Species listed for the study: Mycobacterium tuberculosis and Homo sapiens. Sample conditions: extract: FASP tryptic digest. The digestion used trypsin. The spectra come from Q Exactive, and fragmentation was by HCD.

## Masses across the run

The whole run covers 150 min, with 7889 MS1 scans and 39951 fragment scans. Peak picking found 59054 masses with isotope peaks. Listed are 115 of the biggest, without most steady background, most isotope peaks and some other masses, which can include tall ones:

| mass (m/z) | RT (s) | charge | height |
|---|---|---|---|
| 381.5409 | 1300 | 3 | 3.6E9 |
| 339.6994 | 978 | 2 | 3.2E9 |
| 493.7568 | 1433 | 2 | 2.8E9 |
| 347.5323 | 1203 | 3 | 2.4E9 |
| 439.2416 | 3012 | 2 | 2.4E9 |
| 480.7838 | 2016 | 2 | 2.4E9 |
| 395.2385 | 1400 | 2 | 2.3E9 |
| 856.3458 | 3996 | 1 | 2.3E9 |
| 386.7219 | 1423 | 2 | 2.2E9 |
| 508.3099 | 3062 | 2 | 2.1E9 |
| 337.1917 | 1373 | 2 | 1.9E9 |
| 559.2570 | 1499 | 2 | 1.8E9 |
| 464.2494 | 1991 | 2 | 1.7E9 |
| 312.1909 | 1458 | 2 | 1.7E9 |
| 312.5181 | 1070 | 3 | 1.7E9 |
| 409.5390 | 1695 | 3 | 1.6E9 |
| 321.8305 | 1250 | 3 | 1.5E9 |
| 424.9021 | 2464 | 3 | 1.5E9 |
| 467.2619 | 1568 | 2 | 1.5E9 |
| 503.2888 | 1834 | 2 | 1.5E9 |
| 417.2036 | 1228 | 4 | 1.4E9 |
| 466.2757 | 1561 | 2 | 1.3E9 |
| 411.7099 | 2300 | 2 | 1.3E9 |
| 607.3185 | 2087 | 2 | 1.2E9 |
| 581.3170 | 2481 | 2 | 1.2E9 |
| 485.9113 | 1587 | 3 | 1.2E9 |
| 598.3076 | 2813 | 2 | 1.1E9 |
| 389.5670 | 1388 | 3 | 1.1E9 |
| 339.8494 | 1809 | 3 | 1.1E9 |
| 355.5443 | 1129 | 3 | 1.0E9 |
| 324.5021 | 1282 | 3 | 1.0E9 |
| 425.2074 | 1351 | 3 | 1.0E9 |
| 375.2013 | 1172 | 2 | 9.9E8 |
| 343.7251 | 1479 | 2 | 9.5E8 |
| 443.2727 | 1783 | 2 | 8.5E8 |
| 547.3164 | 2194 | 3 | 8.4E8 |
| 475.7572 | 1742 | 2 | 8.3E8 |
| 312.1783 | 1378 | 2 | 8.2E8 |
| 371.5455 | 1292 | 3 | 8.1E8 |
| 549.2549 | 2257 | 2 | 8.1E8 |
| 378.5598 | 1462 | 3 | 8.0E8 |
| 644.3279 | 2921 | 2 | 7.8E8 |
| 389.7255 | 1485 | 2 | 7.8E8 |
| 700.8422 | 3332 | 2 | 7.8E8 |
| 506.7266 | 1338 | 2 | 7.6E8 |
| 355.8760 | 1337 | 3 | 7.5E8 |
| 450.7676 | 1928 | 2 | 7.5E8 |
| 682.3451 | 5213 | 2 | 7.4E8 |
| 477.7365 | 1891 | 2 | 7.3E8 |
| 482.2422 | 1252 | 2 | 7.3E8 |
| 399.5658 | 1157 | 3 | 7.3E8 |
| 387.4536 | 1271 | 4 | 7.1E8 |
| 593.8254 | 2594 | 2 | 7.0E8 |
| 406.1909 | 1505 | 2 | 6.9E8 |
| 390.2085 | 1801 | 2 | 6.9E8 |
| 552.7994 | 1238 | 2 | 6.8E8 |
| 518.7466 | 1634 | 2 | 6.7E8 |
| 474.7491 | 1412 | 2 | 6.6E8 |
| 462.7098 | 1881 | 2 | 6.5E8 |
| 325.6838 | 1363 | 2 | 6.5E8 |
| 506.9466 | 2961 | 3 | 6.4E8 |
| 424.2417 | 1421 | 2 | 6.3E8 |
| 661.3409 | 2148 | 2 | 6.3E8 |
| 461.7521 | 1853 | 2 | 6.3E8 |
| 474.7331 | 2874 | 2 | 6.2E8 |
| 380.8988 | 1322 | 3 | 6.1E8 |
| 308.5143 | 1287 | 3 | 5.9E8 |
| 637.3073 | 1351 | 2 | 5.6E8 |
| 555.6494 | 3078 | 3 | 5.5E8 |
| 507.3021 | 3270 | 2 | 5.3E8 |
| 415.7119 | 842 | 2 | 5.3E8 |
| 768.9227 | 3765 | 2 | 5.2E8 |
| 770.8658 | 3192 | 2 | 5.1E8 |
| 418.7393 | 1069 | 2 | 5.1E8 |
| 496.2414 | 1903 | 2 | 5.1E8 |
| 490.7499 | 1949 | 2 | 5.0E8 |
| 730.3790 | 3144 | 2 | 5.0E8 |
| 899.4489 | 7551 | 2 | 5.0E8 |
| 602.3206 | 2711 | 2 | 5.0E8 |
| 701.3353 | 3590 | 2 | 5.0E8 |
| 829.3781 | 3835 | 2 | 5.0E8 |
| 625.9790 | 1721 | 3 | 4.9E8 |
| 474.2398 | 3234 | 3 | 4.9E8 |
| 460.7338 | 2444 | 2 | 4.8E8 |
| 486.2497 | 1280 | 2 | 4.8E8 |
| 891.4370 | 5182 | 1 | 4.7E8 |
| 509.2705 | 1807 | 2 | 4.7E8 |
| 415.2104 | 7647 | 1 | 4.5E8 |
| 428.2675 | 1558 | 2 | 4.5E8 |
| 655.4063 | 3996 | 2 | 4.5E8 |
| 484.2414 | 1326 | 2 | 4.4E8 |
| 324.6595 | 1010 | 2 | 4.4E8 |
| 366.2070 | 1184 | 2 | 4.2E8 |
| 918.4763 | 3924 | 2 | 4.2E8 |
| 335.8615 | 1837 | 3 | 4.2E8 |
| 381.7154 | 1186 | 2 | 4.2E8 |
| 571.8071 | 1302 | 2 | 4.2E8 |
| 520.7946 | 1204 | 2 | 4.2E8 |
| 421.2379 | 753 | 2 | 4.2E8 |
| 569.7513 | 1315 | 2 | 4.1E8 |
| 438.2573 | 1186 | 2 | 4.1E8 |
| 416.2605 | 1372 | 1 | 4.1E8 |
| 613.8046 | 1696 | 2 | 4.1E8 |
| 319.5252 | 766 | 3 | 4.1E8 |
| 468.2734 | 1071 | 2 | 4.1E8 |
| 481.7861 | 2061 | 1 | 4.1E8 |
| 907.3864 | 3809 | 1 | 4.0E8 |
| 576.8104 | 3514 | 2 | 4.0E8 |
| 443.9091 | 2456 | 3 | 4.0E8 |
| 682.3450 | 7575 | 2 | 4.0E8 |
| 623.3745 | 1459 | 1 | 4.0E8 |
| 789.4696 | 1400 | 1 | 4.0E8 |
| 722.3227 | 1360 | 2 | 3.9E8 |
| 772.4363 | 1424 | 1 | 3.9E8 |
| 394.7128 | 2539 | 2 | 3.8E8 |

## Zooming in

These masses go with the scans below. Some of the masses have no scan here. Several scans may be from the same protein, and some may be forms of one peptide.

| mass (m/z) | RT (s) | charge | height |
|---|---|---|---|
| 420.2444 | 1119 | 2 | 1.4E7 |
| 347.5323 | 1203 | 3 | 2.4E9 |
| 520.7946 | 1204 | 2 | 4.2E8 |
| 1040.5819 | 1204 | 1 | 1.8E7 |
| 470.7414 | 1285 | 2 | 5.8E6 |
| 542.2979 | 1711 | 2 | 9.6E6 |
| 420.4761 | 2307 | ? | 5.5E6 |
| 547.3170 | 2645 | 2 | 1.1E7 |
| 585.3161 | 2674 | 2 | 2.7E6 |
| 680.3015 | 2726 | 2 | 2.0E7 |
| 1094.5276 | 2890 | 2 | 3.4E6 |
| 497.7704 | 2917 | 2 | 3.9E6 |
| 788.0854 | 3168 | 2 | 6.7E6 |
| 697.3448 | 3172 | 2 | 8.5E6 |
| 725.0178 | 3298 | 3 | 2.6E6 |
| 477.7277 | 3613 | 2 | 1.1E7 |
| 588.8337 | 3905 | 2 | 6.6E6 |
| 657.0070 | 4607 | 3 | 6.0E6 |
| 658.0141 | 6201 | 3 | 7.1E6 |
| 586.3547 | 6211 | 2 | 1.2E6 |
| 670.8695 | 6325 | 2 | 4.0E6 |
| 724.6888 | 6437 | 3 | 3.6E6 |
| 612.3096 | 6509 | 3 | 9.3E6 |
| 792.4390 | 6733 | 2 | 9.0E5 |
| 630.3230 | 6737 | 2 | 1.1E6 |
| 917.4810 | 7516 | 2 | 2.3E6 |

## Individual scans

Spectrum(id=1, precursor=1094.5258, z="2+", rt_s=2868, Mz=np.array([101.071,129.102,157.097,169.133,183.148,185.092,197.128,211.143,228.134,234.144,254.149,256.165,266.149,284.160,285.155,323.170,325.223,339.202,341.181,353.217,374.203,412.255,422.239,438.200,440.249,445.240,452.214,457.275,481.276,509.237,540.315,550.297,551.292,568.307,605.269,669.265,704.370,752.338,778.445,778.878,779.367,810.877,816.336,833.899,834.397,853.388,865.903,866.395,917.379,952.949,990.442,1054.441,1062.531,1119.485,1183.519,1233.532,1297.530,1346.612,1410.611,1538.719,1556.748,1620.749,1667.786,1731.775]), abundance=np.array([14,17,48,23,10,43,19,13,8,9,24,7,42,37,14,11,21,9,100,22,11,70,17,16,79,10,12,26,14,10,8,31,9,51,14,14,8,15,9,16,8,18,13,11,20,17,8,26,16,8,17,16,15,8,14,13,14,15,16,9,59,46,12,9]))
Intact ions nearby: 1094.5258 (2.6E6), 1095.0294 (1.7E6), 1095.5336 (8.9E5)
What each peak is:
* 234.14 = y2
* 438.20 = y4
* 509.24 = y5
* 669.27 = y6
* 816.34 = y7
* 917.38 = y8
* 1054.44 = y9
* 1297.53 = y11
* 1410.61 = y12
* 1620.75 = y14
* 810.88 = y14++
* 952.95 = y17++
* 185.09 = b2
* 284.16 = b3
* 341.18 = b4
* 440.25 = b5
* 568.31 = b6
* 778.45 = b8
* 129.10 = y1-H2O
* 374.20 = y4-CH4SO
* 445.24 = y5-CH4SO
* 605.27 = y6-CH4SO
* 752.34 = y7-CH4SO
* 853.39 = y8-CH4SO
* 990.44 = y9-CH4SO
* 1119.49 = y10-CH4SO
* 1233.53 = y11-CH4SO
* 1346.61 = y12-CH4SO
* 1556.75 = y14-CH4SO
* 778.88 = y14-CH4SO++
* 1731.78 = y15-NH3
* 865.90 = y15-H2O++
* 866.40 = y15-NH3++
* 266.15 = b3-H2O
* 323.17 = b4-H2O
* 422.24 = b5-H2O
* 550.30 = b6-H2O
* 157.10 = a2
* 256.17 = a3
* 412.26 = a5
* 540.32 = a6
* 1062.53 = prec-CH4SO++
* 169.13 = int. PV-CO
* 183.15 = int. PI-CO
* 197.13 = int. PV
* 211.14 = int. PI
* 228.13 = int. VQ
* 254.15 = int. PVG
* 285.16 = int. GVQ
* 339.20 = int. QPI
* 353.22 = int. PVGV
* 481.28 = int. PVGVQ
* 704.37 = int. PILNEH
* 101.07 = Imm-Q
Candidate sequences:
#1 SPVGVQPILNEHTFC[+57.0215]AGM[+15.9949]SK, probability 99%
From: Haptoglobin (HP, P00738)

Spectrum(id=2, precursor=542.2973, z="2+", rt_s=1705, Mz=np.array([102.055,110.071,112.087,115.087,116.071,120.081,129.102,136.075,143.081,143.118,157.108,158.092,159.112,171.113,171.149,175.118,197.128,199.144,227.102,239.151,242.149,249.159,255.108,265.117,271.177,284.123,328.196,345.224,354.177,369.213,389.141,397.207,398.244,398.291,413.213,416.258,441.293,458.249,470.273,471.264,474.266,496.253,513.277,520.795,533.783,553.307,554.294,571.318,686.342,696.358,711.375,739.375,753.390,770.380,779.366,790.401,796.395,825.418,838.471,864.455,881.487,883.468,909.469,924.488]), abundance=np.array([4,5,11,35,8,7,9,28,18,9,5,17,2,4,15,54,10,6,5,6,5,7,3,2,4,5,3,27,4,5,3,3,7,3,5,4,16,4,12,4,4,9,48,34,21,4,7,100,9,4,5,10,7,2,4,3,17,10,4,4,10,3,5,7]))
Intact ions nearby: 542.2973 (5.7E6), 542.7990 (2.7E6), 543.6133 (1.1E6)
What each peak is:
* 175.12 = y1
* 345.22 = y3
* 474.27 = y4
* 571.32 = y5
* 513.28 = b4
* 739.38 = b6
* 796.40 = b7
* 909.47 = b8
* 157.11 = y1-H2O
* 158.09 = y1-NH3
* 271.18 = y2-NH3
* 328.20 = y3-NH3
* 553.31 = y5-H2O
* 554.29 = y5-NH3
* 753.39 = y7-H2O
* 496.25 = b4-NH3
* 779.37 = b7-NH3
* 129.10 = a1
* 711.38 = a6
* 881.49 = a8
* 533.78 = prec-NH3++
* 143.12 = int. GL-CO
* 171.11 = int. GL
* 227.10 = int. EP
* 284.12 = int. PEG
* 397.21 = int. PEGL
* 102.06 = Imm-E
* 112.09 = Imm-R-NH3
Candidate sequences:
#1 [+43.0058]-LRAEPEGLR, probability 75%
#2 something else, probability 25%

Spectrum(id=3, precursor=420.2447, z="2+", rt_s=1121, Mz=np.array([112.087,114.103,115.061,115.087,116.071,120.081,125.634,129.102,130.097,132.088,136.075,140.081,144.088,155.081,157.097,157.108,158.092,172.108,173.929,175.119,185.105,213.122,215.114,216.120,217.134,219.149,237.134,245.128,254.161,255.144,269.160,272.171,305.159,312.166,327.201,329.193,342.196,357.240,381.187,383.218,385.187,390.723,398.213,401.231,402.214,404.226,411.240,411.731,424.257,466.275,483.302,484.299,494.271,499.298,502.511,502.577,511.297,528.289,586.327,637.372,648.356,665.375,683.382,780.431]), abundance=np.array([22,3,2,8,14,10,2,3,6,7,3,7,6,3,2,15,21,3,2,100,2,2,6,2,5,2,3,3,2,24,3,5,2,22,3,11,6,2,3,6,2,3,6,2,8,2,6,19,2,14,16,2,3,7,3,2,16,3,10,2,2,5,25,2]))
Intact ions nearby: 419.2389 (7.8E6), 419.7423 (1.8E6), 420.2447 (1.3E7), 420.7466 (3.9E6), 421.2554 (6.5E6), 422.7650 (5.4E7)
What each peak is:
* 175.12 = y1
* 499.30 = y4
* 586.33 = y5
* 683.38 = y6
* 342.20 = y6++
* 254.16 = b2
* 665.38 = b6
* 157.11 = y1-H2O
* 158.09 = y1-NH3
* 237.13 = b2-NH3
* 411.24 = prec-H2O++
* 411.73 = prec-NH3++
* 112.09 = Imm-R-NH3
Candidate sequences:
#1 RPSLPNR, probability 75%
#2 PRSNLPR, probability 15%
Different peptides fit this precursor.
From: Uncharacterized protein (ERS027646_03573, A0A655A6E0, Mycobacterium tuberculosis), if the peptide is right

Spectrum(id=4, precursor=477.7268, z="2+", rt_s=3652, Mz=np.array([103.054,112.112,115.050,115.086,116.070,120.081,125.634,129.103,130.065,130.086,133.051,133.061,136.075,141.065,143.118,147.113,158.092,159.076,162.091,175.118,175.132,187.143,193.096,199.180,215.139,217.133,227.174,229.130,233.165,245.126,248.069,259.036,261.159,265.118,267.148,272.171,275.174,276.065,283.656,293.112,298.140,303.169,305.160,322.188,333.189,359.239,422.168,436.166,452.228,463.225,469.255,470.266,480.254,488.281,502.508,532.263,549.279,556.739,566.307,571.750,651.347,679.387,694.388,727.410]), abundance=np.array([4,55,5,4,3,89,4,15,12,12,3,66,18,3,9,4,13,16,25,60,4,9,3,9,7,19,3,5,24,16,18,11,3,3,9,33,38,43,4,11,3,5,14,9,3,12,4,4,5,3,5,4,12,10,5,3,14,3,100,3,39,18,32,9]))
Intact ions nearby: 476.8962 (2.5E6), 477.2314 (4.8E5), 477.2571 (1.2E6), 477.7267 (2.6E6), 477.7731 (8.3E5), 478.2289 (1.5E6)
What each peak is:
* 175.12 = y1
* 322.19 = y2
* 469.26 = y3
* 566.31 = y4
* 283.66 = y4++
* 679.39 = y5
* 276.07 = b2
* 158.09 = y1-NH3
* 305.16 = y2-NH3
* 452.23 = y3-NH3
* 549.28 = y4-NH3
* 248.07 = a2
* 120.08 = Imm-F
Candidate sequences:
#1 DC[+57.0215]IPFFR, probability 99%
From: Myeloperoxidase (MPO, P05164) (or a close relative)

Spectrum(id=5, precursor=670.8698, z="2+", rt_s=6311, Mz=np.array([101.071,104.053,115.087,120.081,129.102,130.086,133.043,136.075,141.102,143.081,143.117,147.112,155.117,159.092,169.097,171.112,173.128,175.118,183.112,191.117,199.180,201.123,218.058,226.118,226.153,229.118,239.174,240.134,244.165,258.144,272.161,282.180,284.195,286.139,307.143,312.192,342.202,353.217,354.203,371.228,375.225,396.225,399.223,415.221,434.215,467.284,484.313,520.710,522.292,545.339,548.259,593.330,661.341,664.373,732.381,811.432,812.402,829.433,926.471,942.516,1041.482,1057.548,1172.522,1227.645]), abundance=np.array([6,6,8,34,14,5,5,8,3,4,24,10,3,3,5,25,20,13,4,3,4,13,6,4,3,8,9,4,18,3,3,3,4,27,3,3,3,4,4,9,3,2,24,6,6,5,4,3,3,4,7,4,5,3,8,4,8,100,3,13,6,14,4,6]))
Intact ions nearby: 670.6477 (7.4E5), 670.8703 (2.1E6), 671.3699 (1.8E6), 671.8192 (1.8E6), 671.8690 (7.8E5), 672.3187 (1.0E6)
What each peak is:
* 175.12 = y1
* 434.22 = y3
* 548.26 = y4
* 661.34 = y5
* 732.38 = y6
* 829.43 = y7
* 415.22 = y7++
* 942.52 = y8
* 1057.55 = y9
* 1227.65 = y11
* 171.11 = b2
* 284.20 = b3
* 399.22 = b4
* 812.40 = y7-NH3
* 143.12 = a2
* 371.23 = a4
* 141.10 = int. PA-CO
* 169.10 = int. PA
* 201.12 = int. LD-CO
* 229.12 = int. LD
* 282.18 = int. LPA
* 286.14 = int. GLD
* 342.20 = int. LDL
* 396.23 = int. PALN
* 101.07 = Imm-Q
* 104.05 = Imm-M
Candidate sequences:
#1 IGLDLPALNMQR, probability 99%
From: Myeloperoxidase (MPO, P05164)
Likely interfering peptide: AVMDDFAAFVEK/2 at m/z 671.82, with y1 147.11, y3 375.23, y4 522.29, y5 593.33, y7 811.43, y9 1041.48, y10 1172.52

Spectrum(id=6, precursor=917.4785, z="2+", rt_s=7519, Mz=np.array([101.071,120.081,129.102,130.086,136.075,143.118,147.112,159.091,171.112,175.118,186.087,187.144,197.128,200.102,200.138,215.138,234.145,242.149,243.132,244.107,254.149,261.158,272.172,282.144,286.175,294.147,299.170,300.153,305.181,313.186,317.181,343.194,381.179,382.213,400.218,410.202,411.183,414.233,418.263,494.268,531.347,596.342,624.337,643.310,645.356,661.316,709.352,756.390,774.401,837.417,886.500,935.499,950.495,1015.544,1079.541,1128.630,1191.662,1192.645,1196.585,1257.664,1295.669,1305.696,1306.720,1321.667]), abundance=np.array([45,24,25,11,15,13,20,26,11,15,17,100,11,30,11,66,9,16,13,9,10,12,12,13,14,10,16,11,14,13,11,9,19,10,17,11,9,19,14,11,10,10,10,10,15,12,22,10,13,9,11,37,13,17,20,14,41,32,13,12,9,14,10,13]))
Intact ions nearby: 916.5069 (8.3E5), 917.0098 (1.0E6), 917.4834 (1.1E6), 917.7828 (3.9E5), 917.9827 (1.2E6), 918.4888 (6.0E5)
What each peak is:
* 147.11 = y1
* 294.15 = y2
* 381.18 = y3
* 494.27 = y4
* 709.35 = y6
* 837.42 = y7
* 950.50 = y8
* 1079.54 = y9
* 1321.67 = y11
* 215.14 = b2
* 343.19 = b3
* 400.22 = b4
* 129.10 = y1-H2O
* 130.09 = y1-NH3
* 317.18 = y3-CH4SO
* 645.36 = y6-CH4SO
* 886.50 = y8-CH4SO
* 1015.54 = y9-CH4SO
* 1128.63 = y10-CH4SO
* 1257.66 = y11-CH4SO
* 197.13 = b2-H2O
* 382.21 = b4-H2O
* 624.34 = b6-H2O
* 187.14 = a2
* 282.14 = int. GLE-H2O
* 299.17 = int. LQG
* 300.15 = int. GLE
* 101.07 = Imm-Q
Candidate sequences:
#1 TLQGLEIELQSQLSM[+15.9949]K, probability 60%
#2 TIQGLEIELQSQLSM[+15.9949]K, probability 40%
Mass alone cannot separate the I and L versions.
From: Keratin, type I cytoskeletal 13 (KRT13, P13646) (or a close relative), a common contaminant
Likely interfering peptide: TLAQLNPESSLFIIASK/2 at m/z 916.51, with y2 234.15, b3 286.18, y3 305.18, b4 414.23, y4 418.26, y5 531.35, y11 1191.66, y12 1305.70

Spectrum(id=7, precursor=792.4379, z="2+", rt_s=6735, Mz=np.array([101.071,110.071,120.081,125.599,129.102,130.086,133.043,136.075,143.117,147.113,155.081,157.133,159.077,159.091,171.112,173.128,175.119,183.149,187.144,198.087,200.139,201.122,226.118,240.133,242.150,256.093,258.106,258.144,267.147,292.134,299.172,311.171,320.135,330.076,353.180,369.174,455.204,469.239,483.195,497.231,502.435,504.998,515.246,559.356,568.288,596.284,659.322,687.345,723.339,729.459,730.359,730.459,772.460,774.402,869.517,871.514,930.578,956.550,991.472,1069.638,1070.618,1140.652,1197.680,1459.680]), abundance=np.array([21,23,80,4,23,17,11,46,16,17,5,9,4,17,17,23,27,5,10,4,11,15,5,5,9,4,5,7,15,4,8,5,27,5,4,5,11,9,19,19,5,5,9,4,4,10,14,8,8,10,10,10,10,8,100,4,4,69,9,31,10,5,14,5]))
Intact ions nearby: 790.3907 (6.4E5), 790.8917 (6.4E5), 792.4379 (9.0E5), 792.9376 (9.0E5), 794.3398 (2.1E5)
What each peak is:
* 175.12 = y1
* 559.36 = y5
* 772.46 = y8
* 869.52 = y9
* 956.55 = y10
* 1069.64 = y11
* 1197.68 = y13
* 171.11 = b2
* 258.14 = b3
* 515.25 = b6
* 240.13 = b3-H2O
* 369.17 = b4-H2O
* 497.23 = b6-H2O
* 143.12 = a2
* 242.15 = int. GAL
* 258.11 = int. EGA
* 311.17 = int. PGGV
* 469.24 = int. PGGVAS
Candidate sequences:
#1 LGSEGALSPGGVASLLR, probability 99%
From: Complement C4-B (C4B, P0C0L5) (or a close relative)

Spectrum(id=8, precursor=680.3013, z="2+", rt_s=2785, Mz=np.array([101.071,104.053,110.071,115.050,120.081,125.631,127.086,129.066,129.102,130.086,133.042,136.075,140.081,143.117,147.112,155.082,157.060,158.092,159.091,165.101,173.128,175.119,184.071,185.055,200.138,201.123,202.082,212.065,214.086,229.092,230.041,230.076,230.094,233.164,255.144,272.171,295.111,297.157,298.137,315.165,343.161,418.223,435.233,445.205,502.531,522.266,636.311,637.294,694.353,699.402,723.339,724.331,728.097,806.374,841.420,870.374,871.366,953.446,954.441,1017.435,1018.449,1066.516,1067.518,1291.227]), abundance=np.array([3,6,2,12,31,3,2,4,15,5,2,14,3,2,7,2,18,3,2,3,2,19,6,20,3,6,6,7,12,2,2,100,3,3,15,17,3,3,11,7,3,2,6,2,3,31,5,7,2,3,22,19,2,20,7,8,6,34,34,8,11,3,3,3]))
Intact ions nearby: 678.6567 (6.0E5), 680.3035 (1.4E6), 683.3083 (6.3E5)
What each peak is:
* 175.12 = y1
* 272.17 = y2
* 435.23 = y3
* 522.27 = y4
* 636.31 = y5
* 723.34 = y6
* 870.37 = y7
* 1017.44 = y8
* 230.08 = b2
* 343.16 = b3
* 158.09 = y1-NH3
* 255.14 = y2-NH3
* 806.37 = y7-CH4SO
* 953.45 = y8-CH4SO
* 212.07 = b2-H2O
* 202.08 = a2
* 315.17 = a3
* 295.11 = int. FM[+15.9949]
* 104.05 = Imm-M
* 120.08 = Imm-F
* 136.08 = Imm-Y
Candidate sequences:
#1 NN[+0.9840]IFM[+15.9949]SNSYPR, probability 30%
#2 N[+0.9840]NIFM[+15.9949]SNSYPR, probability 20%
#3 something else, probability 50%
Positional isomers that this scan does not fully resolve.
From: Myeloperoxidase (MPO, P05164), if the peptide is right

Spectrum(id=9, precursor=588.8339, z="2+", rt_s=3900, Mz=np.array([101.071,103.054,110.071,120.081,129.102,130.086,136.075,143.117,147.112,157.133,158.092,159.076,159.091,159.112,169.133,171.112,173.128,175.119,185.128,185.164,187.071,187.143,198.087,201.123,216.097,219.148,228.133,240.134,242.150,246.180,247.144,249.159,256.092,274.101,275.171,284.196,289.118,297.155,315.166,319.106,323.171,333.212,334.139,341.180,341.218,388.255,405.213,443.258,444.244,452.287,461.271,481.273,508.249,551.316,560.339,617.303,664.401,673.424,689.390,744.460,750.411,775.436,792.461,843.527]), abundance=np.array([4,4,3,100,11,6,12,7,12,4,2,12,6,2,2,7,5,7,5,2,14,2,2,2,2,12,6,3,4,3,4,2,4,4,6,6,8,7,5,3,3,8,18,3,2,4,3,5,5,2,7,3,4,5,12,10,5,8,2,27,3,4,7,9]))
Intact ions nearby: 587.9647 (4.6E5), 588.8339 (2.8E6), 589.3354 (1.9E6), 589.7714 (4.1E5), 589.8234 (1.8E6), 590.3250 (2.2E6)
What each peak is:
* 147.11 = y1
* 246.18 = y2
* 333.21 = y3
* 461.27 = y4
* 560.34 = y5
* 673.42 = y6
* 744.46 = y7
* 843.53 = y8
* 187.07 = b2
* 334.14 = b3
* 129.10 = y1-H2O
* 130.09 = y1-NH3
* 443.26 = y4-H2O
* 444.24 = y4-NH3
* 159.08 = a2
* 143.12 = int. VA-CO
* 157.13 = int. AI-CO
* 171.11 = int. VA
* 185.13 = int. AI
* 198.09 = int. QS-H2O
* 216.10 = int. QS
* 219.15 = int. FV-CO
* 228.13 = int. VQ
* 247.14 = int. FV
* 284.20 = int. VAI
* 297.16 = int. VQS-H2O
* 315.17 = int. VQS
* 341.22 = int. IVQ
* 101.07 = Imm-Q
* 120.08 = Imm-F
Candidate sequences:
#1 DAFVAIVQSVK, probability 99%
From: Annexin A6 (ANXA6, P08133)
Likely interfering peptide: GDTIQLYLGAK/2 at m/z 589.82, with b3 274.10, y3 275.17, y4 388.26, y5 551.32, y6 664.40, y7 792.46

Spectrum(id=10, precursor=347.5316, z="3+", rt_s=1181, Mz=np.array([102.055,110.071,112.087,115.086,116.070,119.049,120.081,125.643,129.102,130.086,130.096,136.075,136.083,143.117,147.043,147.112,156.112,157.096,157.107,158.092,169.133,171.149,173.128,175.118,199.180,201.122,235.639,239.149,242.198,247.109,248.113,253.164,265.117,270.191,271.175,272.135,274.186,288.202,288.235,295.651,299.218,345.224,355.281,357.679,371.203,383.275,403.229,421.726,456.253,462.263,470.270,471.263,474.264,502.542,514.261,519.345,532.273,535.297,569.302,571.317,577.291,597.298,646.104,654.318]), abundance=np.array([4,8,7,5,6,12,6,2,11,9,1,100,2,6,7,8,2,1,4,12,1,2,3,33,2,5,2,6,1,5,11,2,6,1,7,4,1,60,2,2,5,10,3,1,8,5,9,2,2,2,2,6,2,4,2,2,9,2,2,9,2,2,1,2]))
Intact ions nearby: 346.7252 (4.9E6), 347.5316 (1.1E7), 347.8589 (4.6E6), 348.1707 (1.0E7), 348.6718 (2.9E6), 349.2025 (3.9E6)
What each peak is:
* 175.12 = y1
* 288.20 = y2
* 345.22 = y3
* 571.32 = y5
* 270.19 = b2
* 470.27 = b4
* 235.64 = b4++
* 157.11 = y1-H2O
* 158.09 = y1-NH3
* 271.18 = y2-NH3
* 253.16 = b2-NH3
* 242.20 = a2
* 102.06 = Imm-E
* 112.09 = Imm-R-NH3
Candidate sequences:
#1 LRAEEPGLR, probability 90%
From: Ankyrin repeat domain-containing protein SOWAHA (SOWAHA, Q2M3V2)

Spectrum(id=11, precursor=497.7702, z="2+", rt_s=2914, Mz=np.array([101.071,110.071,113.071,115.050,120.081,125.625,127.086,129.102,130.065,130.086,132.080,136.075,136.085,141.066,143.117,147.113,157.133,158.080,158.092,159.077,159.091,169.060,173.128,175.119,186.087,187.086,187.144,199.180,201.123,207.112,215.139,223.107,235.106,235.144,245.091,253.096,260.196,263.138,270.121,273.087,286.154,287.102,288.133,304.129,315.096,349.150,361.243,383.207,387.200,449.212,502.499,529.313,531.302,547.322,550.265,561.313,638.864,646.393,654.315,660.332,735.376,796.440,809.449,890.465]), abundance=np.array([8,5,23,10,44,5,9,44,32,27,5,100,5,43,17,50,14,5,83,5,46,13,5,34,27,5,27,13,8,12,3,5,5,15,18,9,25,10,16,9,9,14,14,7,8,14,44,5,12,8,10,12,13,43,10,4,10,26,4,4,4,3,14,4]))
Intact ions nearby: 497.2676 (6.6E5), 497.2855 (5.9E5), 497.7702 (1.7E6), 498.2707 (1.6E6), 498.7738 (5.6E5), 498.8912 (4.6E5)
What each peak is:
* 147.11 = y1
* 260.20 = y2
* 361.24 = y3
* 547.32 = y4
* 646.39 = y5
* 809.45 = y6
* 186.09 = b2
* 349.15 = b3
* 129.10 = y1-H2O
* 130.09 = y1-NH3
* 529.31 = y4-H2O
* 169.06 = b2-NH3
* 158.09 = a2
* 187.14 = int. TL-CO
* 207.11 = int. AY-CO
* 215.14 = int. TL
* 235.11 = int. AY
* 235.14 = int. YV-CO
* 263.14 = int. YV
* 270.12 = int. WT-H2O
* 286.15 = int. VW
* 288.13 = int. WT
* 387.20 = int. VWT
* 550.27 = int. YVWT
* 136.08 = Imm-Y
* 159.09 = Imm-W
Candidate sequences:
#1 NAYVWTLK, probability 99%
From: Actin-related protein 2/3 complex subunit 1B (ARPC1B, O15143)

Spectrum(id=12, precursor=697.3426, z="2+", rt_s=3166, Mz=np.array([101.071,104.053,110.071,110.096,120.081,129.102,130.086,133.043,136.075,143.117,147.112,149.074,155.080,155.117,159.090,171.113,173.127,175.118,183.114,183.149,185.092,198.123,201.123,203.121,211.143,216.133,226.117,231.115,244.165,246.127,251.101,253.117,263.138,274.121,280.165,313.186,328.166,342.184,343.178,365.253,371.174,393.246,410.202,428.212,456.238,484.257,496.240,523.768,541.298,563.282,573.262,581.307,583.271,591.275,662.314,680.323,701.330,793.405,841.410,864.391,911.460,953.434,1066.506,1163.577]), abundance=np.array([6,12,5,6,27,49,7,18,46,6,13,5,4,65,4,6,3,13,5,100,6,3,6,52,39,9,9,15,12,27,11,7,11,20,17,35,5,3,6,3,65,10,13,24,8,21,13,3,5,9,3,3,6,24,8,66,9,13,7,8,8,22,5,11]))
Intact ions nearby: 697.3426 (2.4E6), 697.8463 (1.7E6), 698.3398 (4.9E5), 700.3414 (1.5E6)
What each peak is:
* 253.12 = y2
* 496.24 = y4
* 583.27 = y5
* 680.32 = y6
* 793.41 = y7
* 953.43 = y8
* 1066.51 = y9
* 1163.58 = y10
* 231.12 = b2
* 328.17 = b3
* 662.31 = y6-H2O
* 203.12 = a2
* 313.19 = int. PSK
* 342.18 = int. MPI
* 371.17 = int. PIC[+57.0215]
* 428.21 = int. PSKD
* 484.26 = int. PIC[+57.0215]L
* 581.31 = int. PIC[+57.0215]LP
* 591.28 = int. PSKDY
* 104.05 = Imm-M
* 133.04 = Imm-C(cam)
* 136.08 = Imm-Y
Candidate sequences:
#1 VMPIC[+57.0215]LPSKDYA, probability 99%
From: Haptoglobin (HP, P00738)

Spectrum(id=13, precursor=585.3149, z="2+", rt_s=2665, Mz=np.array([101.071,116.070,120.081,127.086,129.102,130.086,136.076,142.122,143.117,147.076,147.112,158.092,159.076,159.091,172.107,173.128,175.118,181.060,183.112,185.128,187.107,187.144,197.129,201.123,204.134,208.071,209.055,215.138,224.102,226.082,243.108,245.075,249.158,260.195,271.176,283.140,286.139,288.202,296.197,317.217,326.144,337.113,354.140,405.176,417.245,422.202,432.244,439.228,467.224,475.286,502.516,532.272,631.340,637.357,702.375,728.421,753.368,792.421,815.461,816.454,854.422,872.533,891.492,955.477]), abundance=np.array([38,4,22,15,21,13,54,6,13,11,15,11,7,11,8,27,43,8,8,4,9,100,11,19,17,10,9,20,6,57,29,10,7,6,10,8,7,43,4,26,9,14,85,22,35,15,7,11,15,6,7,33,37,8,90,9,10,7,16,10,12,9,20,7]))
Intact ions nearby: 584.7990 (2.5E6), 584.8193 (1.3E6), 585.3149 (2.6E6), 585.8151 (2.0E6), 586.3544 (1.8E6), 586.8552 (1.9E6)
What each peak is:
* 147.11 = y1
* 260.20 = y2
* 475.29 = y4
* 792.42 = y7
* 955.48 = y8
* 215.14 = b2
* 129.10 = y1-H2O
* 130.09 = y1-NH3
* 728.42 = y7-CH4SO
* 891.49 = y8-CH4SO
* 197.13 = b2-H2O
* 631.34 = b6-CH4SO
* 187.14 = a2
* 136.08 = Imm-Y
Candidate sequences:
#1 TLYGM[+15.9949]LNTLK, probability 70%
#2 something else, probability 30%
From: Chitinase-3-like protein 1 (CHI3L1, P36222), if the peptide is right

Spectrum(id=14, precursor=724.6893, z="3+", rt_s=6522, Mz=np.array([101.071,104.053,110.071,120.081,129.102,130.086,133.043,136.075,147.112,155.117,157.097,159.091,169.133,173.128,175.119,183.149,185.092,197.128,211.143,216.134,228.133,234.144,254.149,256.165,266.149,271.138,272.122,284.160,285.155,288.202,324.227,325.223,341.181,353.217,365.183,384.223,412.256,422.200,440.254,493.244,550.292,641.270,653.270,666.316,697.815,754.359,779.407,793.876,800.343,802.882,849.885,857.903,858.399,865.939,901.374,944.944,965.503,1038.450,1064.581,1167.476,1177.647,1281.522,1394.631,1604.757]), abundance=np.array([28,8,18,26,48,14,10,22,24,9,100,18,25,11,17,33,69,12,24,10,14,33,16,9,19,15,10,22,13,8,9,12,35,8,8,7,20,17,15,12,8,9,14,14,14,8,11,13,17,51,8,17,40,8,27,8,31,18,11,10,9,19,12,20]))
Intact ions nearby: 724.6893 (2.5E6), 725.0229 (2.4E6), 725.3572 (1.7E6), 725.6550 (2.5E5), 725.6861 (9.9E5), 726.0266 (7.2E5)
Against scan 1, the neutral mass is about 15.99 Da lighter. The peaks in common include that scan's b2, b3, b4, b5 and y2. Shifted by that mass: scan 1's y4 to 422.20, y5 to 493.24, y6 to 653.27, y7 to 800.34, y8 to 901.37.
What each peak is:
* 147.11 = y1
* 234.14 = y2
* 365.18 = y3
* 422.20 = y4
* 493.24 = y5
* 653.27 = y6
* 800.34 = y7
* 901.37 = y8
* 1038.45 = y9
* 1167.48 = y10
* 1281.52 = y11
* 641.27 = y11++
* 1394.63 = y12
* 697.82 = y12++
* 754.36 = y13++
* 1604.76 = y14
* 802.88 = y14++
* 944.94 = y17++
* 185.09 = b2
* 284.16 = b3
* 341.18 = b4
* 440.25 = b5
* 129.10 = y1-H2O
* 130.09 = y1-NH3
* 216.13 = y2-H2O
* 793.88 = y14-H2O++
* 857.90 = y15-H2O++
* 858.40 = y15-NH3++
* 266.15 = b3-H2O
* 550.29 = b6-H2O
* 157.10 = a2
* 256.17 = a3
* 412.26 = a5
* 169.13 = int. PV-CO
* 183.15 = int. PI-CO
* 197.13 = int. PV
* 211.14 = int. PI
* 228.13 = int. VQ
* 254.15 = int. PVG
* 285.16 = int. GVQ
* 324.23 = int. PIL
* 353.22 = int. PVGV
* 384.22 = int. VGVQ
* 101.07 = Imm-Q
* 104.05 = Imm-M
* 110.07 = Imm-H
* 120.08 = Imm-F
* 133.04 = Imm-C(cam)
Candidate sequences:
#1 SPVGVQPILNEHTFC[+57.0215]AGMSK, probability 99%
From: Haptoglobin (HP, P00738)

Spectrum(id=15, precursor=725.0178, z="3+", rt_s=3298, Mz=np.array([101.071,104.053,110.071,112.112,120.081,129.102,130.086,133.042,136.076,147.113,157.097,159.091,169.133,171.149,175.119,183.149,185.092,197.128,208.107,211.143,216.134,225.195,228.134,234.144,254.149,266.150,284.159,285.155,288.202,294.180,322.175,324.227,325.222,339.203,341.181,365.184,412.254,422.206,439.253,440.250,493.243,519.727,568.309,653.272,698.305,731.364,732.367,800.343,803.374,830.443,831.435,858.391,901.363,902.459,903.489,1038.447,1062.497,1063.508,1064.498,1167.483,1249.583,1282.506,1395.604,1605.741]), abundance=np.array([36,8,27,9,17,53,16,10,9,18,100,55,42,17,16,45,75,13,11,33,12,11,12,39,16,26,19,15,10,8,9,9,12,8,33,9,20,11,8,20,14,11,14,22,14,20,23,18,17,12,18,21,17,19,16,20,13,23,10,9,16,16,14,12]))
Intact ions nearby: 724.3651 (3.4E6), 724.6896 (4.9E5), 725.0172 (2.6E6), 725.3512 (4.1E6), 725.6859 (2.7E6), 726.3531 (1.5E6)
Against scan 14, the neutral mass is about 0.99 Da heavier. Shared peaks include scan 14's y2, y3, y4, y5, y6, y7, y9 and y10. Moved by the same mass, divided by the ion's charge: scan 14's y11 to 1282.51, y12 to 1395.60, y12++ to 698.31, y14 to 1605.74, y14++ to 803.37.
What each peak is:
* 147.11 = y1
* 234.14 = y2
* 365.18 = y3
* 422.21 = y4
* 493.24 = y5
* 653.27 = y6
* 800.34 = y7
* 1038.45 = y9
* 519.73 = y9++
* 1167.48 = y10
* 1282.51 = y11
* 1395.60 = y12
* 698.31 = y12++
* 1605.74 = y14
* 803.37 = y14++
* 185.09 = b2
* 284.16 = b3
* 341.18 = b4
* 440.25 = b5
* 568.31 = b6
* 129.10 = y1-H2O
* 130.09 = y1-NH3
* 216.13 = y2-H2O
* 858.39 = y15-H2O++
* 266.15 = b3-H2O
* 157.10 = a2
* 412.25 = a5
* 169.13 = int. PV-CO
* 183.15 = int. PI-CO
* 197.13 = int. PV
* 211.14 = int. PI
* 228.13 = int. VQ
* 254.15 = int. PVG
* 285.16 = int. GVQ
* 324.23 = int. PIL
* 339.20 = int. QPI
* 439.25 = int. PILN[+0.9840]
* 101.07 = Imm-Q
* 104.05 = Imm-M
* 110.07 = Imm-H
* 120.08 = Imm-F
* 133.04 = Imm-C(cam)
Candidate sequences:
#1 SPVGVQPILN[+0.9840]EHTFC[+57.0215]AGMSK, probability 99%
From: Haptoglobin (HP, P00738)

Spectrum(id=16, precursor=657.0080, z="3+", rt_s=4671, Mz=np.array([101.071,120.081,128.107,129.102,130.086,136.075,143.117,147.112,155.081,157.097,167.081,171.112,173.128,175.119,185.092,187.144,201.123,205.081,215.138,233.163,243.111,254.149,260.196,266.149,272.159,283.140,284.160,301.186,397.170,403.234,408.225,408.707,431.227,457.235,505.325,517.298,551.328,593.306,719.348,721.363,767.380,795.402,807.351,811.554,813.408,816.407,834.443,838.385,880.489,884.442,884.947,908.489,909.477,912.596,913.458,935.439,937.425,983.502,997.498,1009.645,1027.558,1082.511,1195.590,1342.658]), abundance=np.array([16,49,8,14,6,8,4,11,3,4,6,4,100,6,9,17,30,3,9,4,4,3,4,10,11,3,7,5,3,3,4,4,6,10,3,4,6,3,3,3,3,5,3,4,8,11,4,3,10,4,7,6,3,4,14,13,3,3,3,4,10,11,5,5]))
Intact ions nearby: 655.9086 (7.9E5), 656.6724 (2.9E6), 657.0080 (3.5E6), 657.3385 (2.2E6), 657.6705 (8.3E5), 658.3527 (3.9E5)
What each peak is: -
Candidate sequences: unknown

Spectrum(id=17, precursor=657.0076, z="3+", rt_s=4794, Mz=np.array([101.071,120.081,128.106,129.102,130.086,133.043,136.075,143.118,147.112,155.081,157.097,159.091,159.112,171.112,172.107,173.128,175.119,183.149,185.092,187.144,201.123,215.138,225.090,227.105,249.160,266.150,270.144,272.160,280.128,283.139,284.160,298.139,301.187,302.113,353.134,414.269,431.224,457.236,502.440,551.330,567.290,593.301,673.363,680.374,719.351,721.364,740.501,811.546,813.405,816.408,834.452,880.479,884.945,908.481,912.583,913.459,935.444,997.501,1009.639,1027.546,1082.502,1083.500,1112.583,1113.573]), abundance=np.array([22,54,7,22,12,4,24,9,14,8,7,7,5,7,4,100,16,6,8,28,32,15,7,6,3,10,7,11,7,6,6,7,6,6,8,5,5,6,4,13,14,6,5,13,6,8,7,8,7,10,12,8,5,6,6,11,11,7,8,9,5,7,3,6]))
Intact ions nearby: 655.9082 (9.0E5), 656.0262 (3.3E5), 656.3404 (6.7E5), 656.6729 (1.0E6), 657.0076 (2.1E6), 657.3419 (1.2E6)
What each peak is:
* 147.11 = y1
* 301.19 = y3
* 155.08 = b2
* 673.36 = b8
* 129.10 = y1-H2O
* 130.09 = y1-NH3
* 284.16 = y3-NH3
* 908.48 = b11-H2O
* 101.07 = Imm-Q
Candidate sequences:
#1 GPPGIPGPPGVRGMDGPQGPK via the M+1 peak, probability 55%
#2 something else, probability 45%
From: Collagen alpha-2(XI) chain (COL11A2, P13942), if the peptide is right

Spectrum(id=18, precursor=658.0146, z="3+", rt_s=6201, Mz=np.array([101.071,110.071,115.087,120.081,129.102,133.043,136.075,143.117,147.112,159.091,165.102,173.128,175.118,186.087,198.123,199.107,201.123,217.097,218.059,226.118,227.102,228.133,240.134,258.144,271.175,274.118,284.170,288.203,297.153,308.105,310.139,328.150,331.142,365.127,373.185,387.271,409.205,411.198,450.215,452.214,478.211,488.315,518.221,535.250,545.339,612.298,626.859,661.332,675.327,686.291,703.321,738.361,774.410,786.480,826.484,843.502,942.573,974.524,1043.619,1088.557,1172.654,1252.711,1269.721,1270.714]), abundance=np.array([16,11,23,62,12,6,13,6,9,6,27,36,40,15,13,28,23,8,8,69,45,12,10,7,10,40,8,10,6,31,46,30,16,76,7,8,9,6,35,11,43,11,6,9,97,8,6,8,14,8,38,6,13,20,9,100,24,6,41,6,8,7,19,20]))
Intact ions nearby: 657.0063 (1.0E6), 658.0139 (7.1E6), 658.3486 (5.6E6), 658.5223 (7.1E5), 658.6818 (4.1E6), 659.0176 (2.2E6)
What each peak is:
* 175.12 = y1
* 288.20 = y2
* 387.27 = y3
* 488.32 = y4
* 545.34 = y5
* 786.48 = y7
* 843.50 = y8
* 942.57 = y9
* 1043.62 = y10
* 1172.65 = y11
* 1269.72 = y12
* 308.11 = b2
* 365.13 = b3
* 478.21 = b4
* 703.32 = b6
* 271.18 = y2-NH3
* 826.48 = y8-NH3
* 686.29 = b6-NH3
* 450.22 = a4
* 675.33 = a6
* 173.13 = int. TV-CO
* 186.09 = int. GQ
* 198.12 = int. PQ-CO
* 199.11 = int. PE-CO
* 201.12 = int. TV
* 218.06 = int. C[+57.0215]G
* 226.12 = int. PQ
* 227.10 = int. PE
* 240.13 = int. TVG-H2O
* 258.14 = int. TVG
* 310.14 = int. PET-H2O
* 328.15 = int. PET
* 331.14 = int. C[+57.0215]GL
* 452.21 = int. PQPE
* 612.30 = int. PETVGQ
* 101.07 = Imm-Q
* 120.08 = Imm-F
* 133.04 = Imm-C(cam)
* 1270.71 = y12 isotope
Candidate sequences:
#1 FC[+57.0215]GLPQPETVGQLGTVLR, probability 99%
From: Myeloperoxidase (MPO, P05164)

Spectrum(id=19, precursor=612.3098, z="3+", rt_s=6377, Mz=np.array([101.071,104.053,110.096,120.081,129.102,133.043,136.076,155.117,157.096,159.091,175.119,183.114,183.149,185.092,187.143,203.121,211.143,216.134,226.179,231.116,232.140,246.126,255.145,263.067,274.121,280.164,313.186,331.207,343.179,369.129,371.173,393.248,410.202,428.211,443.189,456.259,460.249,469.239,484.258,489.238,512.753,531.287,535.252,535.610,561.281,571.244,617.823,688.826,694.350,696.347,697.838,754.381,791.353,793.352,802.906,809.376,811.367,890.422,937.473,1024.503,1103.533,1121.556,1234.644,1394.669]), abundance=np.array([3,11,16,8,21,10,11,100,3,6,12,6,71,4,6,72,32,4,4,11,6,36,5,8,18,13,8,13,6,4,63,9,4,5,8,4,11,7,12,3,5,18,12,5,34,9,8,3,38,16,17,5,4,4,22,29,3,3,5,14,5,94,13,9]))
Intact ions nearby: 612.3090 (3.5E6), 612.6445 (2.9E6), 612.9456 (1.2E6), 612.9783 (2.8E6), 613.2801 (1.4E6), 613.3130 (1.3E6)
Relative to scan 12, this peptide measures about 441.24 Da heavier. Shared peaks include that scan's b2. Moved by the same mass: that scan's y2 to 694.35 (y6 here), y4 to 937.47 (y8 here), y5 to 1024.50 (y9 here), y6 to 1121.56 (y10 here), y7 to 1234.64 (y11 here).
What each peak is:
* 175.12 = y1
* 232.14 = y2
* 331.21 = y3
* 460.25 = y4
* 531.29 = y5
* 694.35 = y6
* 809.38 = y7
* 937.47 = y8
* 469.24 = y8++
* 1024.50 = y9
* 512.75 = y9++
* 1121.56 = y10
* 561.28 = y10++
* 1234.64 = y11
* 617.82 = y11++
* 1394.67 = y12
* 697.84 = y12++
* 754.38 = y13++
* 802.91 = y14++
* 535.61 = y14+++
* 231.12 = b2
* 203.12 = a2
* 129.10 = int. VG-CO
* 157.10 = int. VG
* 183.15 = int. PI-CO
* 185.09 = int. PS
* 211.14 = int. PI
* 216.13 = int. SK
* 246.13 = int. IC[+57.0215]-CO
* 274.12 = int. IC[+57.0215]
* 313.19 = int. PSK
* 371.17 = int. PIC[+57.0215]
* 428.21 = int. PSKD
* 484.26 = int. PIC[+57.0215]L
* 104.05 = Imm-M
* 133.04 = Imm-C(cam)
* 136.08 = Imm-Y
Candidate sequences:
#1 VMPIC[+57.0215]LPSKDYAEVGR, probability 99%
From: Haptoglobin (HP, P00738)

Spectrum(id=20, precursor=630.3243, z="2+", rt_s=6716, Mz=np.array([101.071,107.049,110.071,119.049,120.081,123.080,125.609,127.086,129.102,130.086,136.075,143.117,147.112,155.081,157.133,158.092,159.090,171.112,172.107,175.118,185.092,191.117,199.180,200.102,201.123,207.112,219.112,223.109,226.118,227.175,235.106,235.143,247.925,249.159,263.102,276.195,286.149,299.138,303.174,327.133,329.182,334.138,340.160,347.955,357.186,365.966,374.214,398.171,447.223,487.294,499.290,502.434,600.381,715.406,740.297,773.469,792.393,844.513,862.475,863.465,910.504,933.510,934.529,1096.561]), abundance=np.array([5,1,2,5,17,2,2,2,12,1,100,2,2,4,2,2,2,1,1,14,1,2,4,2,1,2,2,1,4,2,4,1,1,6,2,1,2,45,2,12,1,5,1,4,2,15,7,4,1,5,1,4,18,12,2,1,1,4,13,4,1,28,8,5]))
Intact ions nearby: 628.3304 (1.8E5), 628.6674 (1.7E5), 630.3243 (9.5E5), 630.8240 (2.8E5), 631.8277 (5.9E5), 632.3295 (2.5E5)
What each peak is:
* 175.12 = y1
* 303.17 = y2
* 374.21 = y3
* 487.29 = y4
* 600.38 = y5
* 715.41 = y6
* 862.48 = y7
* 933.51 = y8
* 327.13 = b2
* 398.17 = b3
* 158.09 = y1-NH3
* 286.15 = y2-NH3
* 357.19 = y3-NH3
* 299.14 = a2
* 172.11 = int. AQ-CO
* 191.12 = int. AF-CO
* 199.18 = int. LI-CO
* 200.10 = int. AQ
* 207.11 = int. YA-CO
* 219.11 = int. AF
* 227.18 = int. LI
* 235.11 = int. YA
* 263.10 = int. FD
* 334.14 = int. AFD
* 447.22 = int. AFDL
* 101.07 = Imm-Q
* 120.08 = Imm-F
* 136.08 = Imm-Y
Candidate sequences:
#1 YYAFDLIAQR, probability 99%
From: Neutrophil collagenase (MMP8, P22894)

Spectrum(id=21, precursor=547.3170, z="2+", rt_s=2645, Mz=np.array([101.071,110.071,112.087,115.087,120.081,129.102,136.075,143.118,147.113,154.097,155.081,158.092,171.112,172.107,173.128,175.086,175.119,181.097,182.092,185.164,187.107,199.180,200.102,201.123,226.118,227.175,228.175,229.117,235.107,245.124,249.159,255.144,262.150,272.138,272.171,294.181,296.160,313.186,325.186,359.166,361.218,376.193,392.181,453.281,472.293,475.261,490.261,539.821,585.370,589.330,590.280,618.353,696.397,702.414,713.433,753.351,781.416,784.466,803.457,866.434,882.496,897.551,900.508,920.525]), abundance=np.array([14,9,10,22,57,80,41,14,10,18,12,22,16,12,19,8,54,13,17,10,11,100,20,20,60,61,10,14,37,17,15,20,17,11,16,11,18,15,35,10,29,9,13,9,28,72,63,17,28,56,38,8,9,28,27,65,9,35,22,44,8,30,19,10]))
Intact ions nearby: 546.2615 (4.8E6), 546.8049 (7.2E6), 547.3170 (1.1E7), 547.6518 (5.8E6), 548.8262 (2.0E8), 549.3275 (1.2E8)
What each peak is:
* 175.12 = y1
* 262.15 = y2
* 361.22 = y3
* 585.37 = b5
* 158.09 = y1-NH3
* 245.12 = y2-NH3
* 112.09 = Imm-R-NH3
Candidate sequences:
#1 TLTRIM[+15.9949]VSR via the M+1 peak, probability 70%
#2 something else, probability 30%
From: Annexin A6 (ANXA6, P08133), if the peptide is right

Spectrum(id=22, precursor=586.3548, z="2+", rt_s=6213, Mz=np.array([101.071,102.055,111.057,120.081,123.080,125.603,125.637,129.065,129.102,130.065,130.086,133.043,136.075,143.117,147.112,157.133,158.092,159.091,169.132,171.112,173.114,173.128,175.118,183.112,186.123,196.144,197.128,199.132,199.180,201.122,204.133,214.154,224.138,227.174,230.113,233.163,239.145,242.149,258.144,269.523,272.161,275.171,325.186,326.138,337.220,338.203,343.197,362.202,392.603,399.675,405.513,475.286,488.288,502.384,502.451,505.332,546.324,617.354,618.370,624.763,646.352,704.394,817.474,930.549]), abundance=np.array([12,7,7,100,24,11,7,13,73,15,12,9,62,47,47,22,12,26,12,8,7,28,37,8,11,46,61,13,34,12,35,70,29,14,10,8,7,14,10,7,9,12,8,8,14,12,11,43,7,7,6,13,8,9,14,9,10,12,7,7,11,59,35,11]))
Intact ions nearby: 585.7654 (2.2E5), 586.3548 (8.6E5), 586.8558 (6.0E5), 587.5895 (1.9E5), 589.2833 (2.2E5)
What each peak is:
* 147.11 = y1
* 204.13 = y2
* 275.17 = y3
* 362.20 = y4
* 475.29 = y5
* 546.32 = y6
* 617.35 = y7
* 704.39 = y8
* 817.47 = y9
* 930.55 = y10
* 242.15 = b2
* 129.10 = y1-H2O
* 130.09 = y1-NH3
* 186.12 = y2-H2O
* 258.14 = y3-NH3
* 224.14 = b2-H2O
* 337.22 = b3-H2O
* 338.20 = b3-NH3
* 101.07 = a1
* 214.15 = a2
* 230.11 = int. SAA
* 272.16 = int. LSA
* 343.20 = int. LSAA
Candidate sequences:
#1 QLLLSAALSAGK, probability 99%
From: Chitinase-3-like protein 1 (CHI3L1, P36222)

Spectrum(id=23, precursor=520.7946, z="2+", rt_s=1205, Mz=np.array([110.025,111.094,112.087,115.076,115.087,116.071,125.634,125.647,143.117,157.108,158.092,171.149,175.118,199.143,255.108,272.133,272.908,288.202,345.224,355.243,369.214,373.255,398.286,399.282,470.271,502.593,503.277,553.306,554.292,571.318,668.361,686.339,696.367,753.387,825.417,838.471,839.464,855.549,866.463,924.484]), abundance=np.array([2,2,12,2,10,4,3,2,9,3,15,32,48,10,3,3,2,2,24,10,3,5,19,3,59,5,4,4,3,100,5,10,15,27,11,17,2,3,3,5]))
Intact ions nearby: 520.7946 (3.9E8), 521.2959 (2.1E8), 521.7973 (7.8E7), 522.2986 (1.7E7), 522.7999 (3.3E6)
What each peak is:
* 175.12 = y1
* 288.20 = y2
* 345.22 = y3
* 571.32 = y5
* 470.27 = b4
* 696.37 = b6
* 753.39 = b7
* 866.46 = b8
* 157.11 = y1-H2O
* 158.09 = y1-NH3
* 553.31 = y5-H2O
* 554.29 = y5-NH3
* 838.47 = a8
* 112.09 = Imm-R-NH3
Candidate sequences:
#1 LRAEPEGLR, probability 65%
#2 LRAEEPGLR, probability 10%
#3 something else, probability 25%
The order of two neighbouring residues is in doubt.

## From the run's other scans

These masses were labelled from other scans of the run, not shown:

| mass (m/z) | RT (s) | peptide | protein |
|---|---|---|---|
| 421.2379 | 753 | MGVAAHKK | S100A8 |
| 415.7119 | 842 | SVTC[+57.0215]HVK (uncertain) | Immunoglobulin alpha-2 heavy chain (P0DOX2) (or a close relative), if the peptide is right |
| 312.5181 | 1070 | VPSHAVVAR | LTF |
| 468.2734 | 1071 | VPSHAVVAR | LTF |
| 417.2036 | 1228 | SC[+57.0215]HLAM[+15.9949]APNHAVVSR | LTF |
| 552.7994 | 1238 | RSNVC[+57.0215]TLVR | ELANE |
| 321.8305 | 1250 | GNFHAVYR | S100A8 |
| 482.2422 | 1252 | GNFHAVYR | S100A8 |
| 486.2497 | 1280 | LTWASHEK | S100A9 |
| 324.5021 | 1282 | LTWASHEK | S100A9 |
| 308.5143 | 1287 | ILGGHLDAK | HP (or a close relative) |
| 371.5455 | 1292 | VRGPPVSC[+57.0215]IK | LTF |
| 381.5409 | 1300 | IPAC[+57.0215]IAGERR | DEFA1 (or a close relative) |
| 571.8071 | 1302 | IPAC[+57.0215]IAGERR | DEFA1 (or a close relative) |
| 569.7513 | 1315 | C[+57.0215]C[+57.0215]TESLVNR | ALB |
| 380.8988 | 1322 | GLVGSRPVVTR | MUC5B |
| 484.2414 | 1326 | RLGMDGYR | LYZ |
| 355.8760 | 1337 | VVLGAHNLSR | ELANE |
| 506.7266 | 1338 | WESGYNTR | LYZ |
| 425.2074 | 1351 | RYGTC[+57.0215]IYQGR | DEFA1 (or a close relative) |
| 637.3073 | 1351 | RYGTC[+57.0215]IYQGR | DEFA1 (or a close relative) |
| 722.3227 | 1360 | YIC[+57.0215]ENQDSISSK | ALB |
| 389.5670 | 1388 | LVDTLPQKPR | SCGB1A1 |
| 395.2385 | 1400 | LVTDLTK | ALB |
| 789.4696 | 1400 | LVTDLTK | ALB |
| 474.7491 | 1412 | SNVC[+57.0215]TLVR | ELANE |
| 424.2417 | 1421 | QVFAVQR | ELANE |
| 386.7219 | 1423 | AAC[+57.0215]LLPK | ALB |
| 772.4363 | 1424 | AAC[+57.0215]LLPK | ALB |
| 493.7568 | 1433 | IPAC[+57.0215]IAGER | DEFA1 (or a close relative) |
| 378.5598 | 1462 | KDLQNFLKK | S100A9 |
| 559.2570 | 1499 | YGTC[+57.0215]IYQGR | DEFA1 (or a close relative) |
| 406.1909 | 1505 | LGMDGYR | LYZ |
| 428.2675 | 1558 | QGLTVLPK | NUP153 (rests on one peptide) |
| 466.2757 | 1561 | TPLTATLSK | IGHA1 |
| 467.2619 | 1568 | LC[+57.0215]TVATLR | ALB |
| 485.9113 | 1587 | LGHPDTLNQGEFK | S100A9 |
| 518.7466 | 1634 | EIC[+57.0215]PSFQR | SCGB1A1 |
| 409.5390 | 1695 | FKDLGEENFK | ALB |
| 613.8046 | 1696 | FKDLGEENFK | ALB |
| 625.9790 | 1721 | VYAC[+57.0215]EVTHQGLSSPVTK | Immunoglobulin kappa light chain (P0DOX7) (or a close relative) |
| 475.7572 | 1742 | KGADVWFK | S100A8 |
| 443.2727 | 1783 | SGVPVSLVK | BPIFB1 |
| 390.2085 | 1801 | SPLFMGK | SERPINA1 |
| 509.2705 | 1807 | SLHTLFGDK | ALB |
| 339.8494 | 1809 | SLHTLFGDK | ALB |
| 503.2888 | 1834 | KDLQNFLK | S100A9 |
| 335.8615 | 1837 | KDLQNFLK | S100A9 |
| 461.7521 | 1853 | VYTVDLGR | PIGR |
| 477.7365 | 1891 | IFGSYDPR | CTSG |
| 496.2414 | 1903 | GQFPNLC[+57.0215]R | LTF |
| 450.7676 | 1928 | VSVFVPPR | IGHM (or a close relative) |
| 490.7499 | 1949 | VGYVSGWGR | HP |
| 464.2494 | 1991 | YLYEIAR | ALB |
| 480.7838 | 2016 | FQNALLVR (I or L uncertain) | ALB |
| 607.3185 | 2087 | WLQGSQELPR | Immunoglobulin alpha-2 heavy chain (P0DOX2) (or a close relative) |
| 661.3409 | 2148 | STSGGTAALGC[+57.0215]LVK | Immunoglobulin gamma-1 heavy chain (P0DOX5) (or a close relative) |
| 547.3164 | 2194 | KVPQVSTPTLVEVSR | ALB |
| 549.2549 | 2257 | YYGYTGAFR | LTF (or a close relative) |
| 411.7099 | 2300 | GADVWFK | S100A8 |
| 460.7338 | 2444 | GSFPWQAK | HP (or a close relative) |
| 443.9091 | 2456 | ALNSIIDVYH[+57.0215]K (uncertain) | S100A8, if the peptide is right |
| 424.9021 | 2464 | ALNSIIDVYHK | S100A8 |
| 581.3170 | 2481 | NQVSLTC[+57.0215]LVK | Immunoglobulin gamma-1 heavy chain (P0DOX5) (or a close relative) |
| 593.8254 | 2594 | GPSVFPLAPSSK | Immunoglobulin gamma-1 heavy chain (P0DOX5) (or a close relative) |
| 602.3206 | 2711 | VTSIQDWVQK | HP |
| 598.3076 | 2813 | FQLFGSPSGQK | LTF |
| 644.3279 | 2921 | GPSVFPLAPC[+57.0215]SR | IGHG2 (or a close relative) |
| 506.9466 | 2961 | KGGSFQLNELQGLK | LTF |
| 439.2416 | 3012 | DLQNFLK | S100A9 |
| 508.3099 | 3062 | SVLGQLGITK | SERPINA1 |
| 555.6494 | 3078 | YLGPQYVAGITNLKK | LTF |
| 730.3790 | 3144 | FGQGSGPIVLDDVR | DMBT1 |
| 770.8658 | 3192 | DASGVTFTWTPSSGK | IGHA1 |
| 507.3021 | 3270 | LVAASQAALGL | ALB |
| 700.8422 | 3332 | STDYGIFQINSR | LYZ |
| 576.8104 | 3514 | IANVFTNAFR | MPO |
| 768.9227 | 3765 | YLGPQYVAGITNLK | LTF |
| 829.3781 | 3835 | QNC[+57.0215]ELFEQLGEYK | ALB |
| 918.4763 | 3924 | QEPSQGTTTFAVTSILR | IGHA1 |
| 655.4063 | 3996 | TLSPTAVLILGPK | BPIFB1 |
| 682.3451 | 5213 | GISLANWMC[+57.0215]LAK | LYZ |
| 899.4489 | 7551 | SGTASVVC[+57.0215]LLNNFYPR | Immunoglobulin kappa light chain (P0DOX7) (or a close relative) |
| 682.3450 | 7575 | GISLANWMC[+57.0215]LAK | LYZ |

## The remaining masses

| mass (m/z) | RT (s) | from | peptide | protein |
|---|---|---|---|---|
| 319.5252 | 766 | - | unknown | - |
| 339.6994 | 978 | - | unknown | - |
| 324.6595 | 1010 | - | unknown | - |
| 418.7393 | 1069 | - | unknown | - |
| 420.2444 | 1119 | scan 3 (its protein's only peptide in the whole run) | RPSLPNR (uncertain) | Uncharacterized protein (A0A655A6E0), if the peptide is right (rests on one peptide) |
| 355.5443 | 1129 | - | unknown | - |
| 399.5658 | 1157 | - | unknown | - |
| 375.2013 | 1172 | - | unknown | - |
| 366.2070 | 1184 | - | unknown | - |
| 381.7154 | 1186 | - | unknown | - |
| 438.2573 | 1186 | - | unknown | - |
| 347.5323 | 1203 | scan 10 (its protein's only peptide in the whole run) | LRAEEPGLR | SOWAHA (rests on one peptide) |
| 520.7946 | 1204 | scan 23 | LRAEPEGLR (uncertain) | - |
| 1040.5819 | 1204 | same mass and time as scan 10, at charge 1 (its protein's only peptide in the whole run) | LRAEEPGLR | SOWAHA (rests on one peptide) |
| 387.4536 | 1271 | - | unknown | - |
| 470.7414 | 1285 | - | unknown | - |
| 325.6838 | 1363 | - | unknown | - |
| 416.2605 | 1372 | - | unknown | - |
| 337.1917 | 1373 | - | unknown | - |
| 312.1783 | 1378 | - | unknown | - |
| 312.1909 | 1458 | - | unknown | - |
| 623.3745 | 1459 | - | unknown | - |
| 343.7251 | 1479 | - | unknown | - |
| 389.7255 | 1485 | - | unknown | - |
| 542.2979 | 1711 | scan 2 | [+43.0058]-LRAEPEGLR (uncertain) | - |
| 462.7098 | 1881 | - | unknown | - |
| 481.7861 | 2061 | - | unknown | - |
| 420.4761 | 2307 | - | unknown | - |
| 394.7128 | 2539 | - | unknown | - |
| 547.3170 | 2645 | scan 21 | TLTRIM[+15.9949]VSR via the M+1 peak (uncertain) | ANXA6, if the peptide is right |
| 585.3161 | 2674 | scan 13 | TLYGM[+15.9949]LNTLK (uncertain) | CHI3L1, if the peptide is right |
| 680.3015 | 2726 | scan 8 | NN[+0.9840]IFM[+15.9949]SNSYPR (only a guess) | MPO, if the peptide is right |
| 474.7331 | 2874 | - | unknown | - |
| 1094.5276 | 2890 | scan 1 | SPVGVQPILNEHTFC[+57.0215]AGM[+15.9949]SK | HP |
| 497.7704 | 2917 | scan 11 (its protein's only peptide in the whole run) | NAYVWTLK | ARPC1B (rests on one peptide) |
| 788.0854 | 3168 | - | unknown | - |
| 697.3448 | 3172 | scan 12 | VMPIC[+57.0215]LPSKDYA | HP |
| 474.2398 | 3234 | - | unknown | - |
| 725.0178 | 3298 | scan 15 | SPVGVQPILN[+0.9840]EHTFC[+57.0215]AGMSK | HP |
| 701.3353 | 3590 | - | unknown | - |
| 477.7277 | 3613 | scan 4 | DC[+57.0215]IPFFR | MPO (or a close relative) |
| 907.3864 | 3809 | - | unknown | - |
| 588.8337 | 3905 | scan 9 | DAFVAIVQSVK | ANXA6 |
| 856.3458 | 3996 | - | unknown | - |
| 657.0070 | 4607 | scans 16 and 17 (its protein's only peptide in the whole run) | GPPGIPGPPGVRGMDGPQGPK via the M+1 peak (uncertain) | COL11A2, if the peptide is right (rests on one peptide) |
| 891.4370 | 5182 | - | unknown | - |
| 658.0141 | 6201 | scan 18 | FC[+57.0215]GLPQPETVGQLGTVLR | MPO |
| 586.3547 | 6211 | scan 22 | QLLLSAALSAGK | CHI3L1 |
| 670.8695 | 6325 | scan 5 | IGLDLPALNMQR | MPO |
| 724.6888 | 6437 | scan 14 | SPVGVQPILNEHTFC[+57.0215]AGMSK | HP |
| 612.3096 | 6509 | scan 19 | VMPIC[+57.0215]LPSKDYAEVGR | HP |
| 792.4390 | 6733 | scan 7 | LGSEGALSPGGVASLLR | C4B (or a close relative) |
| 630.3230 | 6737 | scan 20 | YYAFDLIAQR | MMP8 |
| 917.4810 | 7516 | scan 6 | TLQGLEIELQSQLSM[+15.9949]K (I or L uncertain) | KRT13 (or a close relative), a contaminant |
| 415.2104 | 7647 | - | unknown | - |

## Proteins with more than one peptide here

- Scans 1, 12, 14, 15 and 19: 3 peptides of Haptoglobin (HP, P00738). These scans cover residues 262-277 and 326-345 of its 406 residues.
- Scans 4, 5 and 18: 3 peptides of Myeloperoxidase (MPO, P05164). These scans cover residues 308-314, 579-590 and 605-622 of its 745 residues. 1 of the peptides could also come from a close relative. Scan 8 may belong here too.